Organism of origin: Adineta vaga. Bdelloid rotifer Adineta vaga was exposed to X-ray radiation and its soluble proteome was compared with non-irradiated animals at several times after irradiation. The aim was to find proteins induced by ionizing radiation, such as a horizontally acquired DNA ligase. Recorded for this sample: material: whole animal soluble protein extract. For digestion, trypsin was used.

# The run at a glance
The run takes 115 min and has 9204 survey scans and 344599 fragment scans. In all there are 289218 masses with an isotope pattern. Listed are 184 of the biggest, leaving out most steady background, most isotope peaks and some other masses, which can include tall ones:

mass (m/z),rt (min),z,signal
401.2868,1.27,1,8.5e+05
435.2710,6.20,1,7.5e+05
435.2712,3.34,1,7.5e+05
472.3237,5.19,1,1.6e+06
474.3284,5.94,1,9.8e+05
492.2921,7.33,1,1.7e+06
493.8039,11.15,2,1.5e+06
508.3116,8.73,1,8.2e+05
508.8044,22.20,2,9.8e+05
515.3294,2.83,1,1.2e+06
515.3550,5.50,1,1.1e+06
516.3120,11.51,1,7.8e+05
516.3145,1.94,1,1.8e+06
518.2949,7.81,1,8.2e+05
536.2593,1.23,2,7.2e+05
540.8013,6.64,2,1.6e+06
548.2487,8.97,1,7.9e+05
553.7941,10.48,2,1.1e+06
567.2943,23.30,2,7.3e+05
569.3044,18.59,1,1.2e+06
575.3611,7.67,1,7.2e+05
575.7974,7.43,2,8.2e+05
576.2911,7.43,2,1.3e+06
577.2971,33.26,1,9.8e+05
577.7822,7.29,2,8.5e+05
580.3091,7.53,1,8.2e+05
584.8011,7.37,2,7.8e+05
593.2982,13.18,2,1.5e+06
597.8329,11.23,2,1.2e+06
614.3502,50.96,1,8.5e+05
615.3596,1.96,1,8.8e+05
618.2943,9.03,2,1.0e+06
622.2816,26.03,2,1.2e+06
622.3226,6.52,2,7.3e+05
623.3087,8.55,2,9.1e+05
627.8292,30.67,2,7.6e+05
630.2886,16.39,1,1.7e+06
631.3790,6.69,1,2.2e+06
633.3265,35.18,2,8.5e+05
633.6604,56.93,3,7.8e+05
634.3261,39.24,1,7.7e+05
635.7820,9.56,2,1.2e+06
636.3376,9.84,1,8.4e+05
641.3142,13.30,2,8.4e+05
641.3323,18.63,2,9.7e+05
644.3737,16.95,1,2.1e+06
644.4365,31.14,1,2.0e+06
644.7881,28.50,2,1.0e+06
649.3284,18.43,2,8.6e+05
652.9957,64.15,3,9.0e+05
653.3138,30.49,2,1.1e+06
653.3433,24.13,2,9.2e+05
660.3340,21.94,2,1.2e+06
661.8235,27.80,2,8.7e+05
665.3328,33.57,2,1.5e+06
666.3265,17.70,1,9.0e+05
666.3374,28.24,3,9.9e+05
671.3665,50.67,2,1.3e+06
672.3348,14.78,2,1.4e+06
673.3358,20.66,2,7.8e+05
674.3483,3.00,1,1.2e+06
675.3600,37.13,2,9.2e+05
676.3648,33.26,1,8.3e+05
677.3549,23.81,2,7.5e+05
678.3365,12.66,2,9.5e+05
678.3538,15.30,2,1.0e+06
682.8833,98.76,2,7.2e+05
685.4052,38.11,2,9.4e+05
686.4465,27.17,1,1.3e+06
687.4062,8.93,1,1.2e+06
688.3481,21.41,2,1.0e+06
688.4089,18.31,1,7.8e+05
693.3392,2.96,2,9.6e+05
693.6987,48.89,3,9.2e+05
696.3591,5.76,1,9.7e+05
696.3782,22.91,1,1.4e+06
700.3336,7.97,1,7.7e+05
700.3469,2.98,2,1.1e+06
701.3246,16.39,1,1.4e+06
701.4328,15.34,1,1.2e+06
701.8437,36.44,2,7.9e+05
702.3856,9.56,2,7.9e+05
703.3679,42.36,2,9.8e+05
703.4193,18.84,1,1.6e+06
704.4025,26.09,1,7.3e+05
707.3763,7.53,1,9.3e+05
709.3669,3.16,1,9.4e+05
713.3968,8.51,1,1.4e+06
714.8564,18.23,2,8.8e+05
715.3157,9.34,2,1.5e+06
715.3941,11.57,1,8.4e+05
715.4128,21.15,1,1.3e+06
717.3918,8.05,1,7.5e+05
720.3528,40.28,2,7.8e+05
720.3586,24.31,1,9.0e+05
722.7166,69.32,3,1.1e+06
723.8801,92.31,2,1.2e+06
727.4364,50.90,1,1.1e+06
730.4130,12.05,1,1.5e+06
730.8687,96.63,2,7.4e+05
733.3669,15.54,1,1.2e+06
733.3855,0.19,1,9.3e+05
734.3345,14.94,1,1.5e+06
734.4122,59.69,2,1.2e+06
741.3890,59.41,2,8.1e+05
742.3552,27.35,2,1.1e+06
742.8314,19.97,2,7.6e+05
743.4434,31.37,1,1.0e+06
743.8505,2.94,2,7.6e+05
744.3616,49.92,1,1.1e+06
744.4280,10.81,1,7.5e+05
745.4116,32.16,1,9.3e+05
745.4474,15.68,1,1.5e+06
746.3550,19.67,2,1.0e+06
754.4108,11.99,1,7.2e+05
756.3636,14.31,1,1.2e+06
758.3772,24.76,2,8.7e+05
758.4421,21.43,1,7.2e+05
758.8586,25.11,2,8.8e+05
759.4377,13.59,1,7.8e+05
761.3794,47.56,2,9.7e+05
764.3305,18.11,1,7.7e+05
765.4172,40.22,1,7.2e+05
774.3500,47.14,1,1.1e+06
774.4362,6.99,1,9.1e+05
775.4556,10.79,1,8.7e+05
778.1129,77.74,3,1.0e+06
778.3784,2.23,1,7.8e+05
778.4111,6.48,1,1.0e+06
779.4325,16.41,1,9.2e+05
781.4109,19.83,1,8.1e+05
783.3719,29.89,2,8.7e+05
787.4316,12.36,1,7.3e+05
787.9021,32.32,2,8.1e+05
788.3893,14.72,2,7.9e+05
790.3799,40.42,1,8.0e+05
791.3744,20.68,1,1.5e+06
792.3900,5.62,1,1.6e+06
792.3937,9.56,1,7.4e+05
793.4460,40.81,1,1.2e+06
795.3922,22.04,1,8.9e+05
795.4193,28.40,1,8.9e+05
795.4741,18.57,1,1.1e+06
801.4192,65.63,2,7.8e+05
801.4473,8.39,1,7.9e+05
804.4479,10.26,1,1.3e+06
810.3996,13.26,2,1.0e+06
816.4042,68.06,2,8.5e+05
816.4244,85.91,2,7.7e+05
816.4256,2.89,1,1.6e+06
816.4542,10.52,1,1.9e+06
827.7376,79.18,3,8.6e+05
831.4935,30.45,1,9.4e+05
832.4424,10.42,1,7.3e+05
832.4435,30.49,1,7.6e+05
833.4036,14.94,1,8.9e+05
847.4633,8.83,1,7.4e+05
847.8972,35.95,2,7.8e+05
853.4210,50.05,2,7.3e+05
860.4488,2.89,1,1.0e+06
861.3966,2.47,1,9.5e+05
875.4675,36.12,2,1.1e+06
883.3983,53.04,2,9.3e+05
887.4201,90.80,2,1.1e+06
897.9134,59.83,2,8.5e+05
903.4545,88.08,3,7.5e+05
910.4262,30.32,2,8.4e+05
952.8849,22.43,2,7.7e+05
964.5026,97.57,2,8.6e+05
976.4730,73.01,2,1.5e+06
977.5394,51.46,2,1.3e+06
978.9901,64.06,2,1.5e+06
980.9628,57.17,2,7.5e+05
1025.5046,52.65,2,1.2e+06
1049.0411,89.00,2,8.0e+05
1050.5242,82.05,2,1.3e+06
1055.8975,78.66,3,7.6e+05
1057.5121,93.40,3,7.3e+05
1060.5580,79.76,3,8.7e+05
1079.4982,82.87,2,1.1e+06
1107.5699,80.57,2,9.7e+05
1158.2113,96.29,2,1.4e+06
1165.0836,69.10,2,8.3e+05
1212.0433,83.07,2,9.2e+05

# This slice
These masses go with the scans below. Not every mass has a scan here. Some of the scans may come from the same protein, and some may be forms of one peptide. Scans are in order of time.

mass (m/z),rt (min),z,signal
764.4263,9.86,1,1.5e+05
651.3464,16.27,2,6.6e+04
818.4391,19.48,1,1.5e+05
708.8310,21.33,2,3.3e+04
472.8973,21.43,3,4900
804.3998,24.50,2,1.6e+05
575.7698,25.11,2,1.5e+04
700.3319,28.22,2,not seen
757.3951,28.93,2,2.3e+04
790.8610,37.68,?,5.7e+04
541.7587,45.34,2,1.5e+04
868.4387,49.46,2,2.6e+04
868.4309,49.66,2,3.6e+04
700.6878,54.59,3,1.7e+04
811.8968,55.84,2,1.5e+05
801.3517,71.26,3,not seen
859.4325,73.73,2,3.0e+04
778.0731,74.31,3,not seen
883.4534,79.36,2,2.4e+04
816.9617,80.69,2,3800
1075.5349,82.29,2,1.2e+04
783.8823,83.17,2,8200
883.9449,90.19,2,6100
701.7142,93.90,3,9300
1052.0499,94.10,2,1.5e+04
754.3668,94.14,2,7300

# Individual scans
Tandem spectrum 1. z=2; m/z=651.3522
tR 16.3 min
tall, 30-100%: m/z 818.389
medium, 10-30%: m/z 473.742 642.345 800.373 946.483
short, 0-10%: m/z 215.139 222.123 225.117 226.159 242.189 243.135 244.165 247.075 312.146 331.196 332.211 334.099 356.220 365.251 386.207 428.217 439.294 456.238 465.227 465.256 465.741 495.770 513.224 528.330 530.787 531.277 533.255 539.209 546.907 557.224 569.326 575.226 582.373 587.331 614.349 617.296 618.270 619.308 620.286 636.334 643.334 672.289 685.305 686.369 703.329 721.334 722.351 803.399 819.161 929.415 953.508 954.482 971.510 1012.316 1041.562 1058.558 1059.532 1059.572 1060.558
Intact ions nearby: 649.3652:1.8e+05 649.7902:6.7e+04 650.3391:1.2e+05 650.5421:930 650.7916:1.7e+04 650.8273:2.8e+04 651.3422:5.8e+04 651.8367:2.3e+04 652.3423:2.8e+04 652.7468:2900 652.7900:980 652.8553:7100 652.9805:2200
Annotation:
215.14 a2
243.14 b2
244.17 y2
331.20 y3
356.22 b3
428.22 y4-H2O
465.23 y9-NH3^2
473.74 y9^2
533.26 y5
575.23 int. PTSSDS
620.29 y6
642.35 precursor-H2O^2
703.33 y7-H2O
721.33 y7
800.37 y8-H2O
818.39 y8
946.48 y9
954.48 b9-NH3
971.51 b9
1041.56 y10-H2O
1059.57 y10
Suggested sequence: ELLKPTSSDSPK, 0.99
Source protein: JmjC domain-containing protein (XAT740_LOCUS15784, A0A814KDQ4, Adineta ricciae)

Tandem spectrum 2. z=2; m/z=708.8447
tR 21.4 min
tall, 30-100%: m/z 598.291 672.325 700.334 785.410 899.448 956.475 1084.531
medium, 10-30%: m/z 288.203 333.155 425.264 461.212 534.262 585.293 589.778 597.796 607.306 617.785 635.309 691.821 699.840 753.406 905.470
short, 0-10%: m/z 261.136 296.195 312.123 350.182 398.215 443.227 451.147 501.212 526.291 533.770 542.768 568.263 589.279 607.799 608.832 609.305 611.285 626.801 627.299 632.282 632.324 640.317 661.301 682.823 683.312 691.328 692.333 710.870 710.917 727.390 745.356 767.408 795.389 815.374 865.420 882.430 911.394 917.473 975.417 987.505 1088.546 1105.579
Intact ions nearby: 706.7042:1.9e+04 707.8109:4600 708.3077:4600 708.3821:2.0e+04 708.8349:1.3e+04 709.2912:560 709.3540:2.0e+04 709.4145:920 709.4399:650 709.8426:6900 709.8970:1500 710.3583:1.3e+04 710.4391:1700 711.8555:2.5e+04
Annotation:
288.20 y2
333.16 b3
425.26 y3
461.21 b4
501.21 b5-NH3
533.77 y9-H2O^2
534.26 y9-NH3^2
542.77 y9^2
568.26 y4-NH3
585.29 y4
597.80 y10-H2O^2
598.29 y10-NH3^2
626.80 y11-NH3^2
627.30 y11-NH3^2+i
632.28 b6
635.31 y11^2
672.33 y5
699.84 precursor-H2O^2
700.33 precursor-NH3^2
745.36 b7
767.41 y6-H2O
785.41 y6
815.37 b8-NH3
882.43 y7-NH3
899.45 y7
956.48 y8
1084.53 y9
Suggested sequence: FGQQGNLSC(cam)HLR, 0.99
Source protein: C2H2-type domain-containing protein (EDS130_LOCUS16820, A0A814JL38, Adineta ricciae)

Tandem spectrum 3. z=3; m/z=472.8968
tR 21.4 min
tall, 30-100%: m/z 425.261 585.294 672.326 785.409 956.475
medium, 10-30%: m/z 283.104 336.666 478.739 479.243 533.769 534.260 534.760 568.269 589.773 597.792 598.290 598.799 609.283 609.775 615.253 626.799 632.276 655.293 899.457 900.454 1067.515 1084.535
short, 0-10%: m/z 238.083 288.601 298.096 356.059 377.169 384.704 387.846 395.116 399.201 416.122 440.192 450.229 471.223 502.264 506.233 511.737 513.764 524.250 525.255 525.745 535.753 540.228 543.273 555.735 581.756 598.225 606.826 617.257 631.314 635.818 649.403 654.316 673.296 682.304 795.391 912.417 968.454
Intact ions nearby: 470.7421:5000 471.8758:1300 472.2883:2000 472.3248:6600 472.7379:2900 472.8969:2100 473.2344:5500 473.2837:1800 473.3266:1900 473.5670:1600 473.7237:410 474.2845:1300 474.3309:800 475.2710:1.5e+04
The same neutral mass as scan 2, at another charge and at about the same time. Recurring here: scan 2's b6, y3, y4, y5, y6, y7, y8 and y9.
Annotation:
298.10 int. C(cam)H
336.67 y5^2
425.26 y3
450.23 y7^2
478.74 y8^2
533.77 y9-H2O^2
534.26 y9-NH3^2
568.27 y4-NH3
585.29 y4
597.79 y10-H2O^2
598.29 y10-NH3^2
615.25 b6-NH3
626.80 y11-NH3^2
632.28 b6
654.32 y5-H2O
655.29 y5-NH3
672.33 y5
785.41 y6
899.46 y7
900.45 y7+i
956.48 y8
1067.52 y9-NH3
1084.54 y9
Suggested sequence: FGQQGNLSC(cam)HLR, 0.99
Source protein: C2H2-type domain-containing protein (EDS130_LOCUS16820, A0A814JL38, Adineta ricciae)

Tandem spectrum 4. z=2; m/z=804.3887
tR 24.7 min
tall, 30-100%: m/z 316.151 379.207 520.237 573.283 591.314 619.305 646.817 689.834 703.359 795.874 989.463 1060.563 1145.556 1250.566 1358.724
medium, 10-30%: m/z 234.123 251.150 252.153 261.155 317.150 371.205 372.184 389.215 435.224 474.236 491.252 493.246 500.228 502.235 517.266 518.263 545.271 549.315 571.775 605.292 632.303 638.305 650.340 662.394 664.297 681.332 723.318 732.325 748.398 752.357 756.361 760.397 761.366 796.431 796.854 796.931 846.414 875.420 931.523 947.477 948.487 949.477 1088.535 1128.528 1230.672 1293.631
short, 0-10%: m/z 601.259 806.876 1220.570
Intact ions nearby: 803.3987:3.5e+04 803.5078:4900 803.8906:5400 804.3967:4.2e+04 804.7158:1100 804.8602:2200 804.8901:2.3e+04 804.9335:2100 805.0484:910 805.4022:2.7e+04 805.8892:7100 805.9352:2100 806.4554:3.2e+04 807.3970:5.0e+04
Annotation:
261.16 y2
316.15 b3
371.21 y3-H2O
389.22 y3
502.24 b5-H2O
518.26 y4
520.24 b5
573.28 y10^2
591.31 a6
619.31 b6
632.30 y5
638.31 y11-NH3^2
646.82 y11^2
703.36 y12^2
752.36 y13-NH3^2
760.40 y6
795.87 precursor-NH3^2
875.42 y7
989.46 y8
1088.54 y9
1128.53 y10-NH3
1145.56 y10
Suggested sequence: SDIFGVNDKNEQNK, 0.99
Source protein: Microtubule-associated protein Jupiter (EDS130_LOCUS11653, A0A814CB82, Adineta ricciae)
Probable co-eluting peptide: IHQAVITQINNETK/2 at m/z 804.94, with b2 251.15, b3 379.21, b5 549.32, y5 605.29, y8 947.48, y9 1060.56, y11 1230.67, y12 1358.72

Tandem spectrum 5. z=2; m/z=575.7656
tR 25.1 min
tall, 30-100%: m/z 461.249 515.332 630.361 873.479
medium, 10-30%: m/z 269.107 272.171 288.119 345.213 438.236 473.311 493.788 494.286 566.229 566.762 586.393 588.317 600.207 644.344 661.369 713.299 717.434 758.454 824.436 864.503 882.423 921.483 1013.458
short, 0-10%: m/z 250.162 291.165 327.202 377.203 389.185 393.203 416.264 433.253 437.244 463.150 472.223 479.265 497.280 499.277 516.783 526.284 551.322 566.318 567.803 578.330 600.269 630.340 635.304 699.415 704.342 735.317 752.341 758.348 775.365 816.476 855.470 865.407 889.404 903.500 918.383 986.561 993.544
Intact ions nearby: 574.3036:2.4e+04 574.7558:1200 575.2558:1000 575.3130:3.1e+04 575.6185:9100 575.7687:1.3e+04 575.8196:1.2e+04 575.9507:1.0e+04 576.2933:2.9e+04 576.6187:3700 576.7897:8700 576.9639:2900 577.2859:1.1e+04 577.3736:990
Annotation:
269.11 b2
291.17 y3
438.24 y4
551.32 y5
566.76 precursor-H2O^2
600.21 b5
713.30 b6
865.41 y8-NH3
882.42 y8
1013.46 y9
Suggested sequence: HMESDIFGSK, 0.99
Source protein: Microtubule-associated protein Jupiter (EDS130_LOCUS11653, A0A814CB82, Adineta ricciae)

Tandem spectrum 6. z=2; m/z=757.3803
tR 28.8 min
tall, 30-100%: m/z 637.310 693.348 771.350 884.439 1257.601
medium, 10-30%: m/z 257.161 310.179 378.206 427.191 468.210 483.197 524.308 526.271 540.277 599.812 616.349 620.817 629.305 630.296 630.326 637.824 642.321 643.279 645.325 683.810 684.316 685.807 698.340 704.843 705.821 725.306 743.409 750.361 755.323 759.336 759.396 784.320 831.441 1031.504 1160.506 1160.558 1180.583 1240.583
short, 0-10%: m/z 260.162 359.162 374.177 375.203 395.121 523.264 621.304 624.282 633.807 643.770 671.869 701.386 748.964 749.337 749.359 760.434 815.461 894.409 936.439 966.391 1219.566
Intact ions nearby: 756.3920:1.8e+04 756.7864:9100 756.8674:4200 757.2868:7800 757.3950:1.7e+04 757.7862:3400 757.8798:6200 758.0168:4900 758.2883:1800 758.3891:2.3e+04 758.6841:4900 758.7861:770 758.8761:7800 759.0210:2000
Annotation:
257.16 b3
629.31 y11^2
630.33 b6
633.81 b12^2
684.32 y6
693.35 y12^2
743.41 b7
771.35 y7
884.44 y8
1031.50 y9
1160.56 y10
1240.58 y11-NH3
1257.60 y11
Suggested sequence: GAKPEFISGYESTK, 0.99
Source protein: Large ribosomal subunit protein mL49 (XAT740_LOCUS25348, A0A814YUF6, Adineta ricciae)

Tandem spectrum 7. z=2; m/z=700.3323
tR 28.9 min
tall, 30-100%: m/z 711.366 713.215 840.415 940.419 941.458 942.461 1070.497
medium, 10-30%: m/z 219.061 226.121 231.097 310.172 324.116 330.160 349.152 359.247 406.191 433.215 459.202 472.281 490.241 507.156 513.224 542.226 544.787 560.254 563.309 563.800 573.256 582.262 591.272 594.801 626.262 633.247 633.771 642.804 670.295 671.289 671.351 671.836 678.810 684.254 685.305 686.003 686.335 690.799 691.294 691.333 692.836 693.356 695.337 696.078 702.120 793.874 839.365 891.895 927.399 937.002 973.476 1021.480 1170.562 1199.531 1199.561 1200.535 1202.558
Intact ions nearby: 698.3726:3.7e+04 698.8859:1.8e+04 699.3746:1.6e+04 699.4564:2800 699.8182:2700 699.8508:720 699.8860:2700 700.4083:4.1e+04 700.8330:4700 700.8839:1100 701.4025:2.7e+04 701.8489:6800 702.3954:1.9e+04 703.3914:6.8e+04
Annotation:
310.17 y2
330.16 b3
459.20 b4
560.25 b5
591.27 y11-H2O^2
671.29 b6-H2O
691.33 precursor-H2O^2
693.36 y7-H2O
711.37 y7
840.42 y8
941.46 y9
942.46 y9+i
1070.50 y10
1199.53 y11
1200.54 y11+i
Suggested sequence: SIEETEGSSGLYK, 0.99
Source protein: NFU1 iron-sulfur cluster scaffold homolog, mitochondrial (EDS130_LOCUS35343, A0A815K6F4, Adineta ricciae)

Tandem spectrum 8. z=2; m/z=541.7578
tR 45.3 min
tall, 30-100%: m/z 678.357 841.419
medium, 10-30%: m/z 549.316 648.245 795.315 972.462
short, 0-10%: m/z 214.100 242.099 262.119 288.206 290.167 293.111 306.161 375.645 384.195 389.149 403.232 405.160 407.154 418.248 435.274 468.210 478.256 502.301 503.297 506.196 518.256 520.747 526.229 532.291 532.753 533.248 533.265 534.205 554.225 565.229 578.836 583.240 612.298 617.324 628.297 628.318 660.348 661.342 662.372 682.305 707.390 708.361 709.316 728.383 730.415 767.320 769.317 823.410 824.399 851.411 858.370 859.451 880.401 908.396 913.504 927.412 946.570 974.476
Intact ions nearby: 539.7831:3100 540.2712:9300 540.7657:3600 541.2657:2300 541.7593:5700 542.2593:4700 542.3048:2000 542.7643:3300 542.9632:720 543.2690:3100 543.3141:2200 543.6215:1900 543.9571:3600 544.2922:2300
Annotation: -
Suggested sequence: no reliable match

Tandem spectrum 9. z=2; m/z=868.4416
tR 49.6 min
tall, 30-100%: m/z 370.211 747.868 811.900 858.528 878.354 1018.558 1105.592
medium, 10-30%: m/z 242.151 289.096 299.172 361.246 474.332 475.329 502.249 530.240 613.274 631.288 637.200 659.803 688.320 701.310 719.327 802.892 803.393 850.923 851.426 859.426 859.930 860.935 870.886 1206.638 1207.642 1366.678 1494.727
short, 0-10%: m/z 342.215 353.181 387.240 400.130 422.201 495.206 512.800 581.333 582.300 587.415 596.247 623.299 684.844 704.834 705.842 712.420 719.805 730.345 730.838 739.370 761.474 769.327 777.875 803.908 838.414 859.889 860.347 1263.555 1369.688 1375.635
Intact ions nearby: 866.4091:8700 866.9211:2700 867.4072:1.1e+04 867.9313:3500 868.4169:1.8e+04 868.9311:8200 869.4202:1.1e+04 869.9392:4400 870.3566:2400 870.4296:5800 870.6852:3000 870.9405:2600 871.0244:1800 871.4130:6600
Annotation:
242.15 b2
289.10 int. GAC(cam)
299.17 b3
342.22 a4
353.18 b4-NH3
361.25 y3
370.21 b4
474.33 y4
502.25 a5
530.24 b5
587.42 y5
613.27 b6-H2O
631.29 b6
747.87 y14^2
761.47 y7
802.89 y15-H2O^2
803.39 y15-NH3^2
811.90 y15^2
858.53 y8
859.43 precursor-H2O^2
859.93 precursor-NH3^2
860.35 b8-H2O
878.35 b8
1018.56 y9
1105.59 y10
1206.64 y11
1366.68 y12
1375.64 b13
1494.73 y14
Suggested sequence: LQGAC(cam)TSC(cam)PSSIITLK, 0.99
Source protein: NFU1 iron-sulfur cluster scaffold homolog, mitochondrial (EDS130_LOCUS35343, A0A815K6F4, Adineta ricciae)

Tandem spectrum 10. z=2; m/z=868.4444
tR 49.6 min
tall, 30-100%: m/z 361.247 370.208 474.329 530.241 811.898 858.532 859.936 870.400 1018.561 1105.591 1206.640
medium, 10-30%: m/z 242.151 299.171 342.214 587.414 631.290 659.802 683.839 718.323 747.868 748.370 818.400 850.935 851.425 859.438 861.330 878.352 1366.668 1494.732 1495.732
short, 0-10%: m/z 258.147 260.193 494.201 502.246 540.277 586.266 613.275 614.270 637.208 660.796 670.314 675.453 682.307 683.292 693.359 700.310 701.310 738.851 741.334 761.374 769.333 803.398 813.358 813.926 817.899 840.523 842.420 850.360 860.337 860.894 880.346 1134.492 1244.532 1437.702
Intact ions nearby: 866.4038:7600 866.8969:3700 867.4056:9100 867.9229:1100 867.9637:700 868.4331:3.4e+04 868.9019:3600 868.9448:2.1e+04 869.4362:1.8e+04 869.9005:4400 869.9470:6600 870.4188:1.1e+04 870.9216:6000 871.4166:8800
The same precursor as scan 9 and at about the same time. The peaks in common include that scan's y8, y9, y10, y11, y12, y14, y14^2 and y15^2.
Annotation:
242.15 b2
260.19 y2
299.17 b3
342.21 a4
361.25 y3
370.21 b4
474.33 y4
502.25 a5
530.24 b5
587.41 y5
613.28 b6-H2O
614.27 b6-NH3
631.29 b6
683.84 y12^2
700.31 b7-H2O
718.32 b7
747.87 y14^2
748.37 y14^2+i
811.90 y15^2
840.52 y8-H2O
850.36 a8
858.53 y8
859.44 precursor-H2O^2
859.94 precursor-NH3^2
860.34 b8-H2O
861.33 b8-NH3
878.35 b8
1018.56 y9
1105.59 y10
1206.64 y11
1244.53 b12-H2O
1366.67 y12
1437.70 y13
1494.73 y14
1495.73 y14+i
Suggested sequence: LQGAC(cam)TSC(cam)PSSIITLK, 0.99
Source protein: NFU1 iron-sulfur cluster scaffold homolog, mitochondrial (EDS130_LOCUS35343, A0A815K6F4, Adineta ricciae)

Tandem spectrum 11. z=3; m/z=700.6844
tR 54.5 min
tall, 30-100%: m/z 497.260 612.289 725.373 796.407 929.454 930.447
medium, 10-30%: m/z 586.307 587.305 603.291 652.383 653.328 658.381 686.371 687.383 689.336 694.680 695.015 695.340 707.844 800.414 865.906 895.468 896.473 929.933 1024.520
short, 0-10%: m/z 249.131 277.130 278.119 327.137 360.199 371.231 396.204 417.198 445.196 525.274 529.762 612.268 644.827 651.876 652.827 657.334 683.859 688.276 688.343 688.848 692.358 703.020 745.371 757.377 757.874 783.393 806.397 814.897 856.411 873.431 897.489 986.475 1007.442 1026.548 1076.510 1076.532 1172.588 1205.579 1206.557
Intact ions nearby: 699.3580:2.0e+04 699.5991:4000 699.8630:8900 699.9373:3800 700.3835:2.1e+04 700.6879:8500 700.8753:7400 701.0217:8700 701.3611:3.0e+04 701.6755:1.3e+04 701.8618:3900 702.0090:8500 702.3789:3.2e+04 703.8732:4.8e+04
Annotation:
249.13 y4^2
360.20 y3
371.23 b3
445.20 int. LESD
497.26 y4
529.76 b9-H2O^2
586.31 y10^2
603.29 b10^2
612.29 y5
652.83 b11^2
653.33 b11^2+i
658.38 a6
686.37 b6
688.34 b12^2
688.85 b12^2+i
694.68 precursor-H2O^3
695.02 precursor-NH3^3
707.84 y12^2
725.37 y6
783.39 b7-NH3
796.41 y7
800.41 b7
856.41 y15-H2O^2
895.47 y8
896.47 y8+i
929.45 b8
929.93 y16^2
986.48 y17^2
1024.52 y9
1076.53 b9
1205.58 b10
Suggested sequence: KLESDINEFEVALDHANR, 0.75

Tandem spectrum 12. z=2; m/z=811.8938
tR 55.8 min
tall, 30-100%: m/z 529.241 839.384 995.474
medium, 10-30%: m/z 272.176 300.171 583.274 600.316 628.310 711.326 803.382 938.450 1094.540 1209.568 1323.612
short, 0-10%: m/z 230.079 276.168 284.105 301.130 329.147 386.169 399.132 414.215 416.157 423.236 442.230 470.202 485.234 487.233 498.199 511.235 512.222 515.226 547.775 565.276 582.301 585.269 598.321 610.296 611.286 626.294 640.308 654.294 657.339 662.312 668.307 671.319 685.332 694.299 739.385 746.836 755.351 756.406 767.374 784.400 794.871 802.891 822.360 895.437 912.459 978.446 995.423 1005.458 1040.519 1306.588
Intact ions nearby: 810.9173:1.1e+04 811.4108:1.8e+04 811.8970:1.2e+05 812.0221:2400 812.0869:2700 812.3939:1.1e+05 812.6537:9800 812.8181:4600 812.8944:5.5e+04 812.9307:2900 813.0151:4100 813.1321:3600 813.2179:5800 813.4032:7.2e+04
Annotation: -
Suggested sequence: no confident match

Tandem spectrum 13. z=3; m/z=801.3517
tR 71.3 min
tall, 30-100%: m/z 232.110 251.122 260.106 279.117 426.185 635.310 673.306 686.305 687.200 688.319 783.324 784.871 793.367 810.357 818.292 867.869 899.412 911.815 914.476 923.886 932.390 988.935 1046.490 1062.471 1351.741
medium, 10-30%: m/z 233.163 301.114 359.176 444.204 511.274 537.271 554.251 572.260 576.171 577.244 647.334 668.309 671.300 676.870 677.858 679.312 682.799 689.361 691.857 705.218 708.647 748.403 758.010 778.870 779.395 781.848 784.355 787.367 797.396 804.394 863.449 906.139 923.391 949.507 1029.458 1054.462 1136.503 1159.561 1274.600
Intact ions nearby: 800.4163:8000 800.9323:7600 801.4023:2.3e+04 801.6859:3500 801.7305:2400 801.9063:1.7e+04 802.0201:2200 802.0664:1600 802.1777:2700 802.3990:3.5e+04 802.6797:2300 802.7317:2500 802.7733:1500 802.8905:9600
Annotation:
251.12 a2
279.12 b2
301.11 int. DGQ
426.19 b3
444.20 y3
537.27 int. FFIE
554.25 y4-H2O
572.26 y4
668.31 b5
686.31 y5
708.65 y17^3
781.85 y12^2
810.36 y13^2
867.87 y14^2
899.41 y7
923.39 y15-H2O^2
923.89 y15-NH3^2
932.39 y15^2
988.94 y16^2
1029.46 y8-NH3
1046.49 y8
1062.47 y17^2
1159.56 y9
1274.60 y10
Suggested sequence: MFFIEDGQC(cam)DIFVNNQC(cam)HK, 0.99
Source protein: Cyclic nucleotide-binding domain-containing protein (EDS130_LOCUS7042, A0A813VU27, Adineta ricciae)
Probable co-eluting peptide: C(cam)VVLPPQWGTHQTVHLPNLLPQHEYLK/4 at m/z 801.93, with b2 260.11, b3 359.18, y5 689.36, y7 914.48, y11 1351.74

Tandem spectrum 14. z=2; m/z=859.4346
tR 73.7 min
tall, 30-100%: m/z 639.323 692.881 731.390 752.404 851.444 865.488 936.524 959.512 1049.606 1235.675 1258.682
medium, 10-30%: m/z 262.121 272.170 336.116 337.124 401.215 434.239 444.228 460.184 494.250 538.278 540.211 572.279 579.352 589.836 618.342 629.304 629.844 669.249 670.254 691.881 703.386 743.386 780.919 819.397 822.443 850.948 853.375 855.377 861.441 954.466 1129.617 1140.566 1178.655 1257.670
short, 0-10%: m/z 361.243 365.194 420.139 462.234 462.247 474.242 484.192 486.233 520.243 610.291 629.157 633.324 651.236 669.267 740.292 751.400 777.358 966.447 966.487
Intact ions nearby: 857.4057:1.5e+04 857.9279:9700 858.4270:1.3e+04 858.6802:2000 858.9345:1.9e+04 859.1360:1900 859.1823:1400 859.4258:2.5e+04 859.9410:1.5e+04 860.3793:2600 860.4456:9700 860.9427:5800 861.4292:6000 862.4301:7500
Annotation:
272.17 y2
336.12 b3
401.22 y3
538.28 y4
540.21 b5
589.84 y10^2
618.34 y11^2
639.32 y5
651.24 b6-H2O
669.25 b6
691.88 y12^2
752.40 y6
853.38 b8
865.49 y7
936.52 y8
966.45 b9
1049.61 y9
1178.66 y10
1235.68 y11
Suggested sequence: GDYFGELALLTHEPR, 0.99
Source protein: Cyclic nucleotide-binding domain-containing protein (EDS130_LOCUS7042, A0A813VU27, Adineta ricciae)
Probable co-eluting peptide: GTVGFGAGLHGWAFTLK/2 at m/z 859.96, with y3 361.24, b5 462.23, y5 579.35, y8 959.51, y10 1129.62, b12 1140.57, y12 1257.67

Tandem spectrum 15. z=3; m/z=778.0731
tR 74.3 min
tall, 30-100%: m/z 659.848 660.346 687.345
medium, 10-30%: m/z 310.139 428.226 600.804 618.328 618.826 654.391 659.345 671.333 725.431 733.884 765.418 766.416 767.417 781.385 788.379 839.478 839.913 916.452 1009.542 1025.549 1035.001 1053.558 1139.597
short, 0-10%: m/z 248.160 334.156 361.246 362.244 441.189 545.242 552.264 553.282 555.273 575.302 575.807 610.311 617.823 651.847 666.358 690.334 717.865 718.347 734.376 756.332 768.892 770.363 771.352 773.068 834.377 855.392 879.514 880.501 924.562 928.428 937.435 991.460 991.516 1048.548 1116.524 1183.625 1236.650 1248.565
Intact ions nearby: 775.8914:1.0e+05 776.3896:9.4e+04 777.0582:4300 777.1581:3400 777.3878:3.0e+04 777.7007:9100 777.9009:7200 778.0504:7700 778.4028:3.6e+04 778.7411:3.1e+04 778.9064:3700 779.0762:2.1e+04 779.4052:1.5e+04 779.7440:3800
Annotation:
428.23 y4
553.28 b6
575.30 b12^2
575.81 b12^2+i
618.83 b13^2
654.39 y6
666.36 b7
725.43 y7
767.42 y15-H2O^2
781.39 b8
839.48 y8
839.91 b17^2
991.52 b10
1025.55 y9
1048.55 b11
1183.63 y11
Suggested sequence: SGTGIHIDPLGTSAWNALISGHK, 0.99
Source protein: JmjC domain-containing protein (XAT740_LOCUS15784, A0A814KDQ4, Adineta ricciae)

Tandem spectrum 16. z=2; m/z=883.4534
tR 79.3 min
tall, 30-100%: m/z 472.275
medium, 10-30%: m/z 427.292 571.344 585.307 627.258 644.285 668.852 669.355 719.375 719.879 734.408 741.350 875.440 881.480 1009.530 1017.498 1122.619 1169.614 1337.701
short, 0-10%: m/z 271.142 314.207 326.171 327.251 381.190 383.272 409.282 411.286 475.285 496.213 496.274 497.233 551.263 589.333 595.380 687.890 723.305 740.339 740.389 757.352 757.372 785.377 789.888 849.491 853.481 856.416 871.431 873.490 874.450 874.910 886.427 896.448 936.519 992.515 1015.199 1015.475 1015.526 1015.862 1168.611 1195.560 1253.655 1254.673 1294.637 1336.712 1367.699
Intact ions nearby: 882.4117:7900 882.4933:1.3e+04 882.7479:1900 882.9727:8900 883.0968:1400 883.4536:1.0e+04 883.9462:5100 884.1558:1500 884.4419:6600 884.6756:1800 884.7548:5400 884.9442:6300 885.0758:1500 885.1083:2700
Annotation:
271.14 b3
326.17 int. VPE
381.19 b4-H2O
472.28 y4
496.21 b5-NH3
496.27 y8-H2O^2
571.34 y5
627.26 b6-NH3
644.29 b6
734.41 y6
740.34 b7-NH3
757.37 b7
874.45 precursor-H2O^2
881.48 y7
992.52 y8-NH3
1009.53 y8
1015.48 b9-NH3
1122.62 y9
1195.56 b10
1253.66 y10
1294.64 b11
1367.70 y11
Suggested sequence: NGVQNMLQFYVPEVK, 0.99
Source protein: NFU1 iron-sulfur cluster scaffold homolog, mitochondrial (EDS130_LOCUS35343, A0A815K6F4, Adineta ricciae)

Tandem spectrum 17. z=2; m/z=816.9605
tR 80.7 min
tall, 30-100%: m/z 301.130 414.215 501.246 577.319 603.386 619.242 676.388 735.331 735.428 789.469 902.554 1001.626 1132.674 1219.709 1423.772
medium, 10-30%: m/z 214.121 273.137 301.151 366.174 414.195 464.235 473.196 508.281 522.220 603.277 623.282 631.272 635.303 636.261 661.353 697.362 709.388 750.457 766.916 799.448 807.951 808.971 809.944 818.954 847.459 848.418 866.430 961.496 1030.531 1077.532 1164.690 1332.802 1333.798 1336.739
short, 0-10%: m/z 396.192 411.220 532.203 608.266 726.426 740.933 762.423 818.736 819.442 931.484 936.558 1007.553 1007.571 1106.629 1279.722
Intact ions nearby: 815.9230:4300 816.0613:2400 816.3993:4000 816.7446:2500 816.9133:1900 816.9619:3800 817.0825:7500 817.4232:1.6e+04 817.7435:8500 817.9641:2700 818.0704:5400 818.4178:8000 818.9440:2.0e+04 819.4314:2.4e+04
Annotation:
273.14 a2
301.13 b2
414.22 b3
501.25 b4
603.39 y5
697.36 b6
726.43 y13-H2O^2
735.43 y13^2
750.46 y6
807.95 precursor-H2O^2
936.56 y8
1030.53 b9
1132.67 y10
1219.71 y11
1332.80 y12
1333.80 y12+i
Suggested sequence: YHLSPVSVFPVLFK, 0.99
Source protein: NFU1 iron-sulfur cluster scaffold homolog, mitochondrial (EDS130_LOCUS35343, A0A815K6F4, Adineta ricciae)

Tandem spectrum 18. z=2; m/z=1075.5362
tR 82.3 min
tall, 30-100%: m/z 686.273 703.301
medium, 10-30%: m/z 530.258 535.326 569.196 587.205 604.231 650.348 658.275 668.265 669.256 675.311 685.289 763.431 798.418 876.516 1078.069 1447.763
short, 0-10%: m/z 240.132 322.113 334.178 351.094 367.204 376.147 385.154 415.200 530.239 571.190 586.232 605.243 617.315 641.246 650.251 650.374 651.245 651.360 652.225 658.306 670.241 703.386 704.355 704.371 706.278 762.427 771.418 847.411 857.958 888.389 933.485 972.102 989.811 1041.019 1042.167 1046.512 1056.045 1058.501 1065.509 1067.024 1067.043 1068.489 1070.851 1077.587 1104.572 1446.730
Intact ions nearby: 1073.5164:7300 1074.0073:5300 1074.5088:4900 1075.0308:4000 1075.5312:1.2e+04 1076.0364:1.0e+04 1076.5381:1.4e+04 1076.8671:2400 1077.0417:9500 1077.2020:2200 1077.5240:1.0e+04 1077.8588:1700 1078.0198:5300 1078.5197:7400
Annotation:
334.18 b3
367.20 y3
530.26 y4
704.36 b6
1046.51 b9
1067.02 precursor-NH3^2
1104.57 y9
1446.73 y12
Suggested sequence: IGYIEQDNIVYNVVYGYK, 0.90
Source protein: SecA family profile domain-containing protein (OKA104_LOCUS24772, A0A814CE15, Adineta steineri)

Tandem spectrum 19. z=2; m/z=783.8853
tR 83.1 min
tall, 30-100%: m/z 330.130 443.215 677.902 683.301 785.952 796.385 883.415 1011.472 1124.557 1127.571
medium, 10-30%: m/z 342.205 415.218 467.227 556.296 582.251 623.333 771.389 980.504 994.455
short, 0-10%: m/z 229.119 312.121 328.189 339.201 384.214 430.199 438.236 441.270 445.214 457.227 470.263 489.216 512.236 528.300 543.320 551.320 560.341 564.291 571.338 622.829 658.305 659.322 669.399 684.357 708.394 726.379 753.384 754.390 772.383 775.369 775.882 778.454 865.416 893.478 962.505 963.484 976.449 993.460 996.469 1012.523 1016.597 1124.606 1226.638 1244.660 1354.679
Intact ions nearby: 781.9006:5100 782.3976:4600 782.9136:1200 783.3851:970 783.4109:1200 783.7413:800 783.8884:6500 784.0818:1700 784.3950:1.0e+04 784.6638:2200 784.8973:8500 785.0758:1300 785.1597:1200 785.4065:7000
Annotation:
229.12 int. DI
312.12 b3-H2O
328.19 int. VDI
330.13 b3
342.21 int. DIL
415.22 a4
441.27 int. VDIL
443.22 b4
467.23 y3
470.26 int. DILQ
528.30 a5
556.30 b5
582.25 y4
683.30 y5
684.36 b6
726.38 y12^2
753.38 b7-H2O
771.39 b7
775.37 precursor-NH3^2
796.39 y6
865.42 y7-H2O
883.42 y7
993.46 y8-H2O
994.46 y8-NH3
1011.47 y8
1124.56 y9
Suggested sequence: DVDILQSLTDYER, 0.99
Source protein: Cyclic nucleotide-binding domain-containing protein (EDS130_LOCUS7042, A0A813VU27, Adineta ricciae)

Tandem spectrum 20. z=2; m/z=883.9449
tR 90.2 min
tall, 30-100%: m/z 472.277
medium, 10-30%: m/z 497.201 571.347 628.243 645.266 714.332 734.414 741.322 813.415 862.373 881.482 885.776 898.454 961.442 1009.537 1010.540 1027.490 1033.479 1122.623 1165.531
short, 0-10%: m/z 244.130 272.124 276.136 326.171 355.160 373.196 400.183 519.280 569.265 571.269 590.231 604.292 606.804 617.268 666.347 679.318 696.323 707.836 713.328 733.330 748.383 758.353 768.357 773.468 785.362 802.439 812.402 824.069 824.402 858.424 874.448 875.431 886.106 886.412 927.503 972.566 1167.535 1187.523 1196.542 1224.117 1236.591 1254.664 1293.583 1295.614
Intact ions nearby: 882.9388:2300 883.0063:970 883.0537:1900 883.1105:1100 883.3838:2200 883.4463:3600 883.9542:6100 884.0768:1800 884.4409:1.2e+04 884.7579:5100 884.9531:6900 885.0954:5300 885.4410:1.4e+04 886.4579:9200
Compared with scan 16, the neutral mass is about 0.98 Da heavier. Recurring here: scan 16's y4, y5, y6, y7, y8 and y9. Moved by the same mass: scan 16's b3 to 272.12, b6 to 645.27, b7 to 758.35, b10 to 1196.54, b11 to 1295.61.
Annotation:
244.13 a3
272.12 b3
276.14 int. QF
326.17 int. VPE
400.18 b4
472.28 y4
497.20 b5-NH3
571.35 y5
617.27 a6
628.24 b6-NH3
645.27 b6
734.41 y6
741.32 b7-NH3
748.38 y12^2
758.35 b7
875.43 precursor-NH3^2
881.48 y7
886.41 b8
1009.54 y8
1010.54 y8+i
1033.48 b9
1122.62 y9
1196.54 b10
1295.61 b11
Suggested sequence: N(deam)GVQNMLQFYVPEVK, 0.95
Source protein: NFU1 iron-sulfur cluster scaffold homolog, mitochondrial (EDS130_LOCUS35343, A0A815K6F4, Adineta ricciae)

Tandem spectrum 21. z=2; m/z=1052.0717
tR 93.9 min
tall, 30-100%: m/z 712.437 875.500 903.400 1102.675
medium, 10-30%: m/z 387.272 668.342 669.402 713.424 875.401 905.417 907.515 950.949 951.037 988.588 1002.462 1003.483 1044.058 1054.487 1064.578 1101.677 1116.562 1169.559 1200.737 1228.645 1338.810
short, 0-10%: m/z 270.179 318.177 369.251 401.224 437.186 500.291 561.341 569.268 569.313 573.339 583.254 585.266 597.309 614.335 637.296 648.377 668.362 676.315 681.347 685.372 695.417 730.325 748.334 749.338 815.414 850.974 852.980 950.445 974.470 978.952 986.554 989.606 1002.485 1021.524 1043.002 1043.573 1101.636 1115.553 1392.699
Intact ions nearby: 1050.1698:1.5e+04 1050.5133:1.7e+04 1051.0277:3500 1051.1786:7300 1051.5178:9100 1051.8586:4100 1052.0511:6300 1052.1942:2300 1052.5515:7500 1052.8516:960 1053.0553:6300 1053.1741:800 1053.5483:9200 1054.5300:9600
Annotation:
387.27 y3
637.30 b6
669.40 y11^2
695.42 y6-NH3
712.44 y6
748.33 b7-H2O
850.97 y14^2
875.50 y7
903.40 b8
907.52 y15^2
951.04 y16^2
986.55 y17^2
988.59 y8
1002.46 b9
1043.57 precursor-NH3^2
1101.68 y9
1102.68 y9+i
1115.55 b10
1200.74 y10
1228.65 b11
Suggested sequence: MASLFSEHVLLYPLDVLR, 0.99
Source protein: NFU1 iron-sulfur cluster scaffold homolog, mitochondrial (EDS130_LOCUS35343, A0A815K6F4, Adineta ricciae)

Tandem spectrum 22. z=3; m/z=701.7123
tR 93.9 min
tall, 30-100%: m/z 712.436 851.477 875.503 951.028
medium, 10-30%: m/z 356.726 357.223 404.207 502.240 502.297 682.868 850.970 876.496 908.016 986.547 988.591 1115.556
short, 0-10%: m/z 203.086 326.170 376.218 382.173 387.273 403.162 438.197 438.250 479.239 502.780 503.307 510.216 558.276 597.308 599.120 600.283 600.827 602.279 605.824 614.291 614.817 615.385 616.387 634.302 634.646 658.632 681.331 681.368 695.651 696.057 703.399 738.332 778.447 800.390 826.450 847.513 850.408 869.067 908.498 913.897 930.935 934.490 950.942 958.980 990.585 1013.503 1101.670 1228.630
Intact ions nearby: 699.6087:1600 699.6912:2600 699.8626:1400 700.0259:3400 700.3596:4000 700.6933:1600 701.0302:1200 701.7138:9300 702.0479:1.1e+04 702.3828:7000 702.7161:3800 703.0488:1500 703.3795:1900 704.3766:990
Same neutral mass as scan 21, in a different charge state and at about the same time. Recurring here: scan 21's y3, y6, y7, y8, y9, y14^2, y16^2 and y17^2.
Annotation:
203.09 b2
326.17 int. PLD
356.73 y6^2
387.27 y3
438.25 y7^2
502.30 y4
558.28 b10^2
605.82 b11-H2O^2
614.82 b11^2
615.39 y5
712.44 y6
850.97 y14^2
851.48 y14^2+i
875.50 y7
951.03 y16^2
986.55 y17^2
988.59 y8
1101.67 y9
1115.56 b10
1228.63 b11
Suggested sequence: MASLFSEHVLLYPLDVLR, 0.99
Source protein: NFU1 iron-sulfur cluster scaffold homolog, mitochondrial (EDS130_LOCUS35343, A0A815K6F4, Adineta ricciae)

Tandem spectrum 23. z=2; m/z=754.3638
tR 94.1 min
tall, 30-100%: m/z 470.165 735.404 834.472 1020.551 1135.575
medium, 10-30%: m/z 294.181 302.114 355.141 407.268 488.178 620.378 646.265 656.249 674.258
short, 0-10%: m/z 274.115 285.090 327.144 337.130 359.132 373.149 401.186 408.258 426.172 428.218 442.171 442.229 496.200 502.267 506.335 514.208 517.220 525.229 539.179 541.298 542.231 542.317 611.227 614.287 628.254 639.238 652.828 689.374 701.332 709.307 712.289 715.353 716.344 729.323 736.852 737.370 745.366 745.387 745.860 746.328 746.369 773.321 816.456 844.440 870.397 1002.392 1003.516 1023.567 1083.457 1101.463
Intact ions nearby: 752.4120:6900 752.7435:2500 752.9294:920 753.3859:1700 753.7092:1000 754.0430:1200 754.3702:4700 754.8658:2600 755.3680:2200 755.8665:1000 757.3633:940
Annotation: -
Suggested sequence: unknown

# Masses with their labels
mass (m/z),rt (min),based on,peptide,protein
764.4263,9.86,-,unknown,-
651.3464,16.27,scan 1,ELLKPTSSDSPK,JmjC domain-containing protein (A0A814KDQ4)
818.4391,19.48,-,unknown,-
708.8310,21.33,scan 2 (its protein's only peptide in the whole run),FGQQGNLSC(cam)HLR,C2H2-type domain-containing protein (A0A814JL38) (rests on one peptide)
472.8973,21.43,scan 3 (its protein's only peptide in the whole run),FGQQGNLSC(cam)HLR,C2H2-type domain-containing protein (A0A814JL38) (rests on one peptide)
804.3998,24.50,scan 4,SDIFGVNDKNEQNK,Microtubule-associated protein Jupiter (A0A814CB82)
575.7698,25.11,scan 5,HMESDIFGSK,Microtubule-associated protein Jupiter (A0A814CB82)
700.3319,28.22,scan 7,SIEETEGSSGLYK,"NFU1 iron-sulfur cluster scaffold homolog, mitochondrial (A0A815K6F4)"
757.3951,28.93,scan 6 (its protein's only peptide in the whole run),GAKPEFISGYESTK,Large ribosomal subunit protein mL49 (A0A814YUF6) (rests on one peptide)
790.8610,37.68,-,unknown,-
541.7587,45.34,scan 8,unknown,-
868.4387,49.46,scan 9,LQGAC(cam)TSC(cam)PSSIITLK,"NFU1 iron-sulfur cluster scaffold homolog, mitochondrial (A0A815K6F4)"
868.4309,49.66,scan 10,LQGAC(cam)TSC(cam)PSSIITLK,"NFU1 iron-sulfur cluster scaffold homolog, mitochondrial (A0A815K6F4)"
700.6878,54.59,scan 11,KLESDINEFEVALDHANR (uncertain),-
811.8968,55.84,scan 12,unknown,-
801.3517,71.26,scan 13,MFFIEDGQC(cam)DIFVNNQC(cam)HK,Cyclic nucleotide-binding domain-containing protein (A0A813VU27)
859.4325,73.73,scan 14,GDYFGELALLTHEPR,Cyclic nucleotide-binding domain-containing protein (A0A813VU27)
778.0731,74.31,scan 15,SGTGIHIDPLGTSAWNALISGHK,JmjC domain-containing protein (A0A814KDQ4)
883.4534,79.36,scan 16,NGVQNMLQFYVPEVK,"NFU1 iron-sulfur cluster scaffold homolog, mitochondrial (A0A815K6F4)"
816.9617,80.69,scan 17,YHLSPVSVFPVLFK,"NFU1 iron-sulfur cluster scaffold homolog, mitochondrial (A0A815K6F4)"
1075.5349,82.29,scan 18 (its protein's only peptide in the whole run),IGYIEQDNIVYNVVYGYK,SecA family profile domain-containing protein (A0A814CE15) (rests on one peptide)
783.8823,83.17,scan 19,DVDILQSLTDYER,Cyclic nucleotide-binding domain-containing protein (A0A813VU27)
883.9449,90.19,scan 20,N(deam)GVQNMLQFYVPEVK,"NFU1 iron-sulfur cluster scaffold homolog, mitochondrial (A0A815K6F4)"
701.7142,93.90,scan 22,MASLFSEHVLLYPLDVLR,"NFU1 iron-sulfur cluster scaffold homolog, mitochondrial (A0A815K6F4)"
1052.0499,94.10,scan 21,MASLFSEHVLLYPLDVLR,"NFU1 iron-sulfur cluster scaffold homolog, mitochondrial (A0A815K6F4)"
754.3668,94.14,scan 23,unknown,-

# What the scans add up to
- Scans 1 and 15: 2 peptides of JmjC domain-containing protein (XAT740_LOCUS15784, A0A814KDQ4, Adineta ricciae). These scans cover residues 180-202 and 214-225 of its 391 residues.
- Scans 4 and 5: 2 peptides of Microtubule-associated protein Jupiter (EDS130_LOCUS11653, A0A814CB82, Adineta ricciae). These scans cover residues 40-49 and 115-128 of its 229 residues.
- Scans 7, 9, 10, 16, 17, 20, 21 and 22: 5 peptides of NFU1 iron-sulfur cluster scaffold homolog, mitochondrial (EDS130_LOCUS35343, A0A815K6F4, Adineta ricciae). These scans cover residues 151-181, 246-263, 275-288 and 533-545 of its 606 residues.
- Scans 13, 14 and 19: 3 peptides of Cyclic nucleotide-binding domain-containing protein (EDS130_LOCUS7042, A0A813VU27, Adineta ricciae). These scans cover residues 311-323, 351-369 and 374-388 of its 429 residues.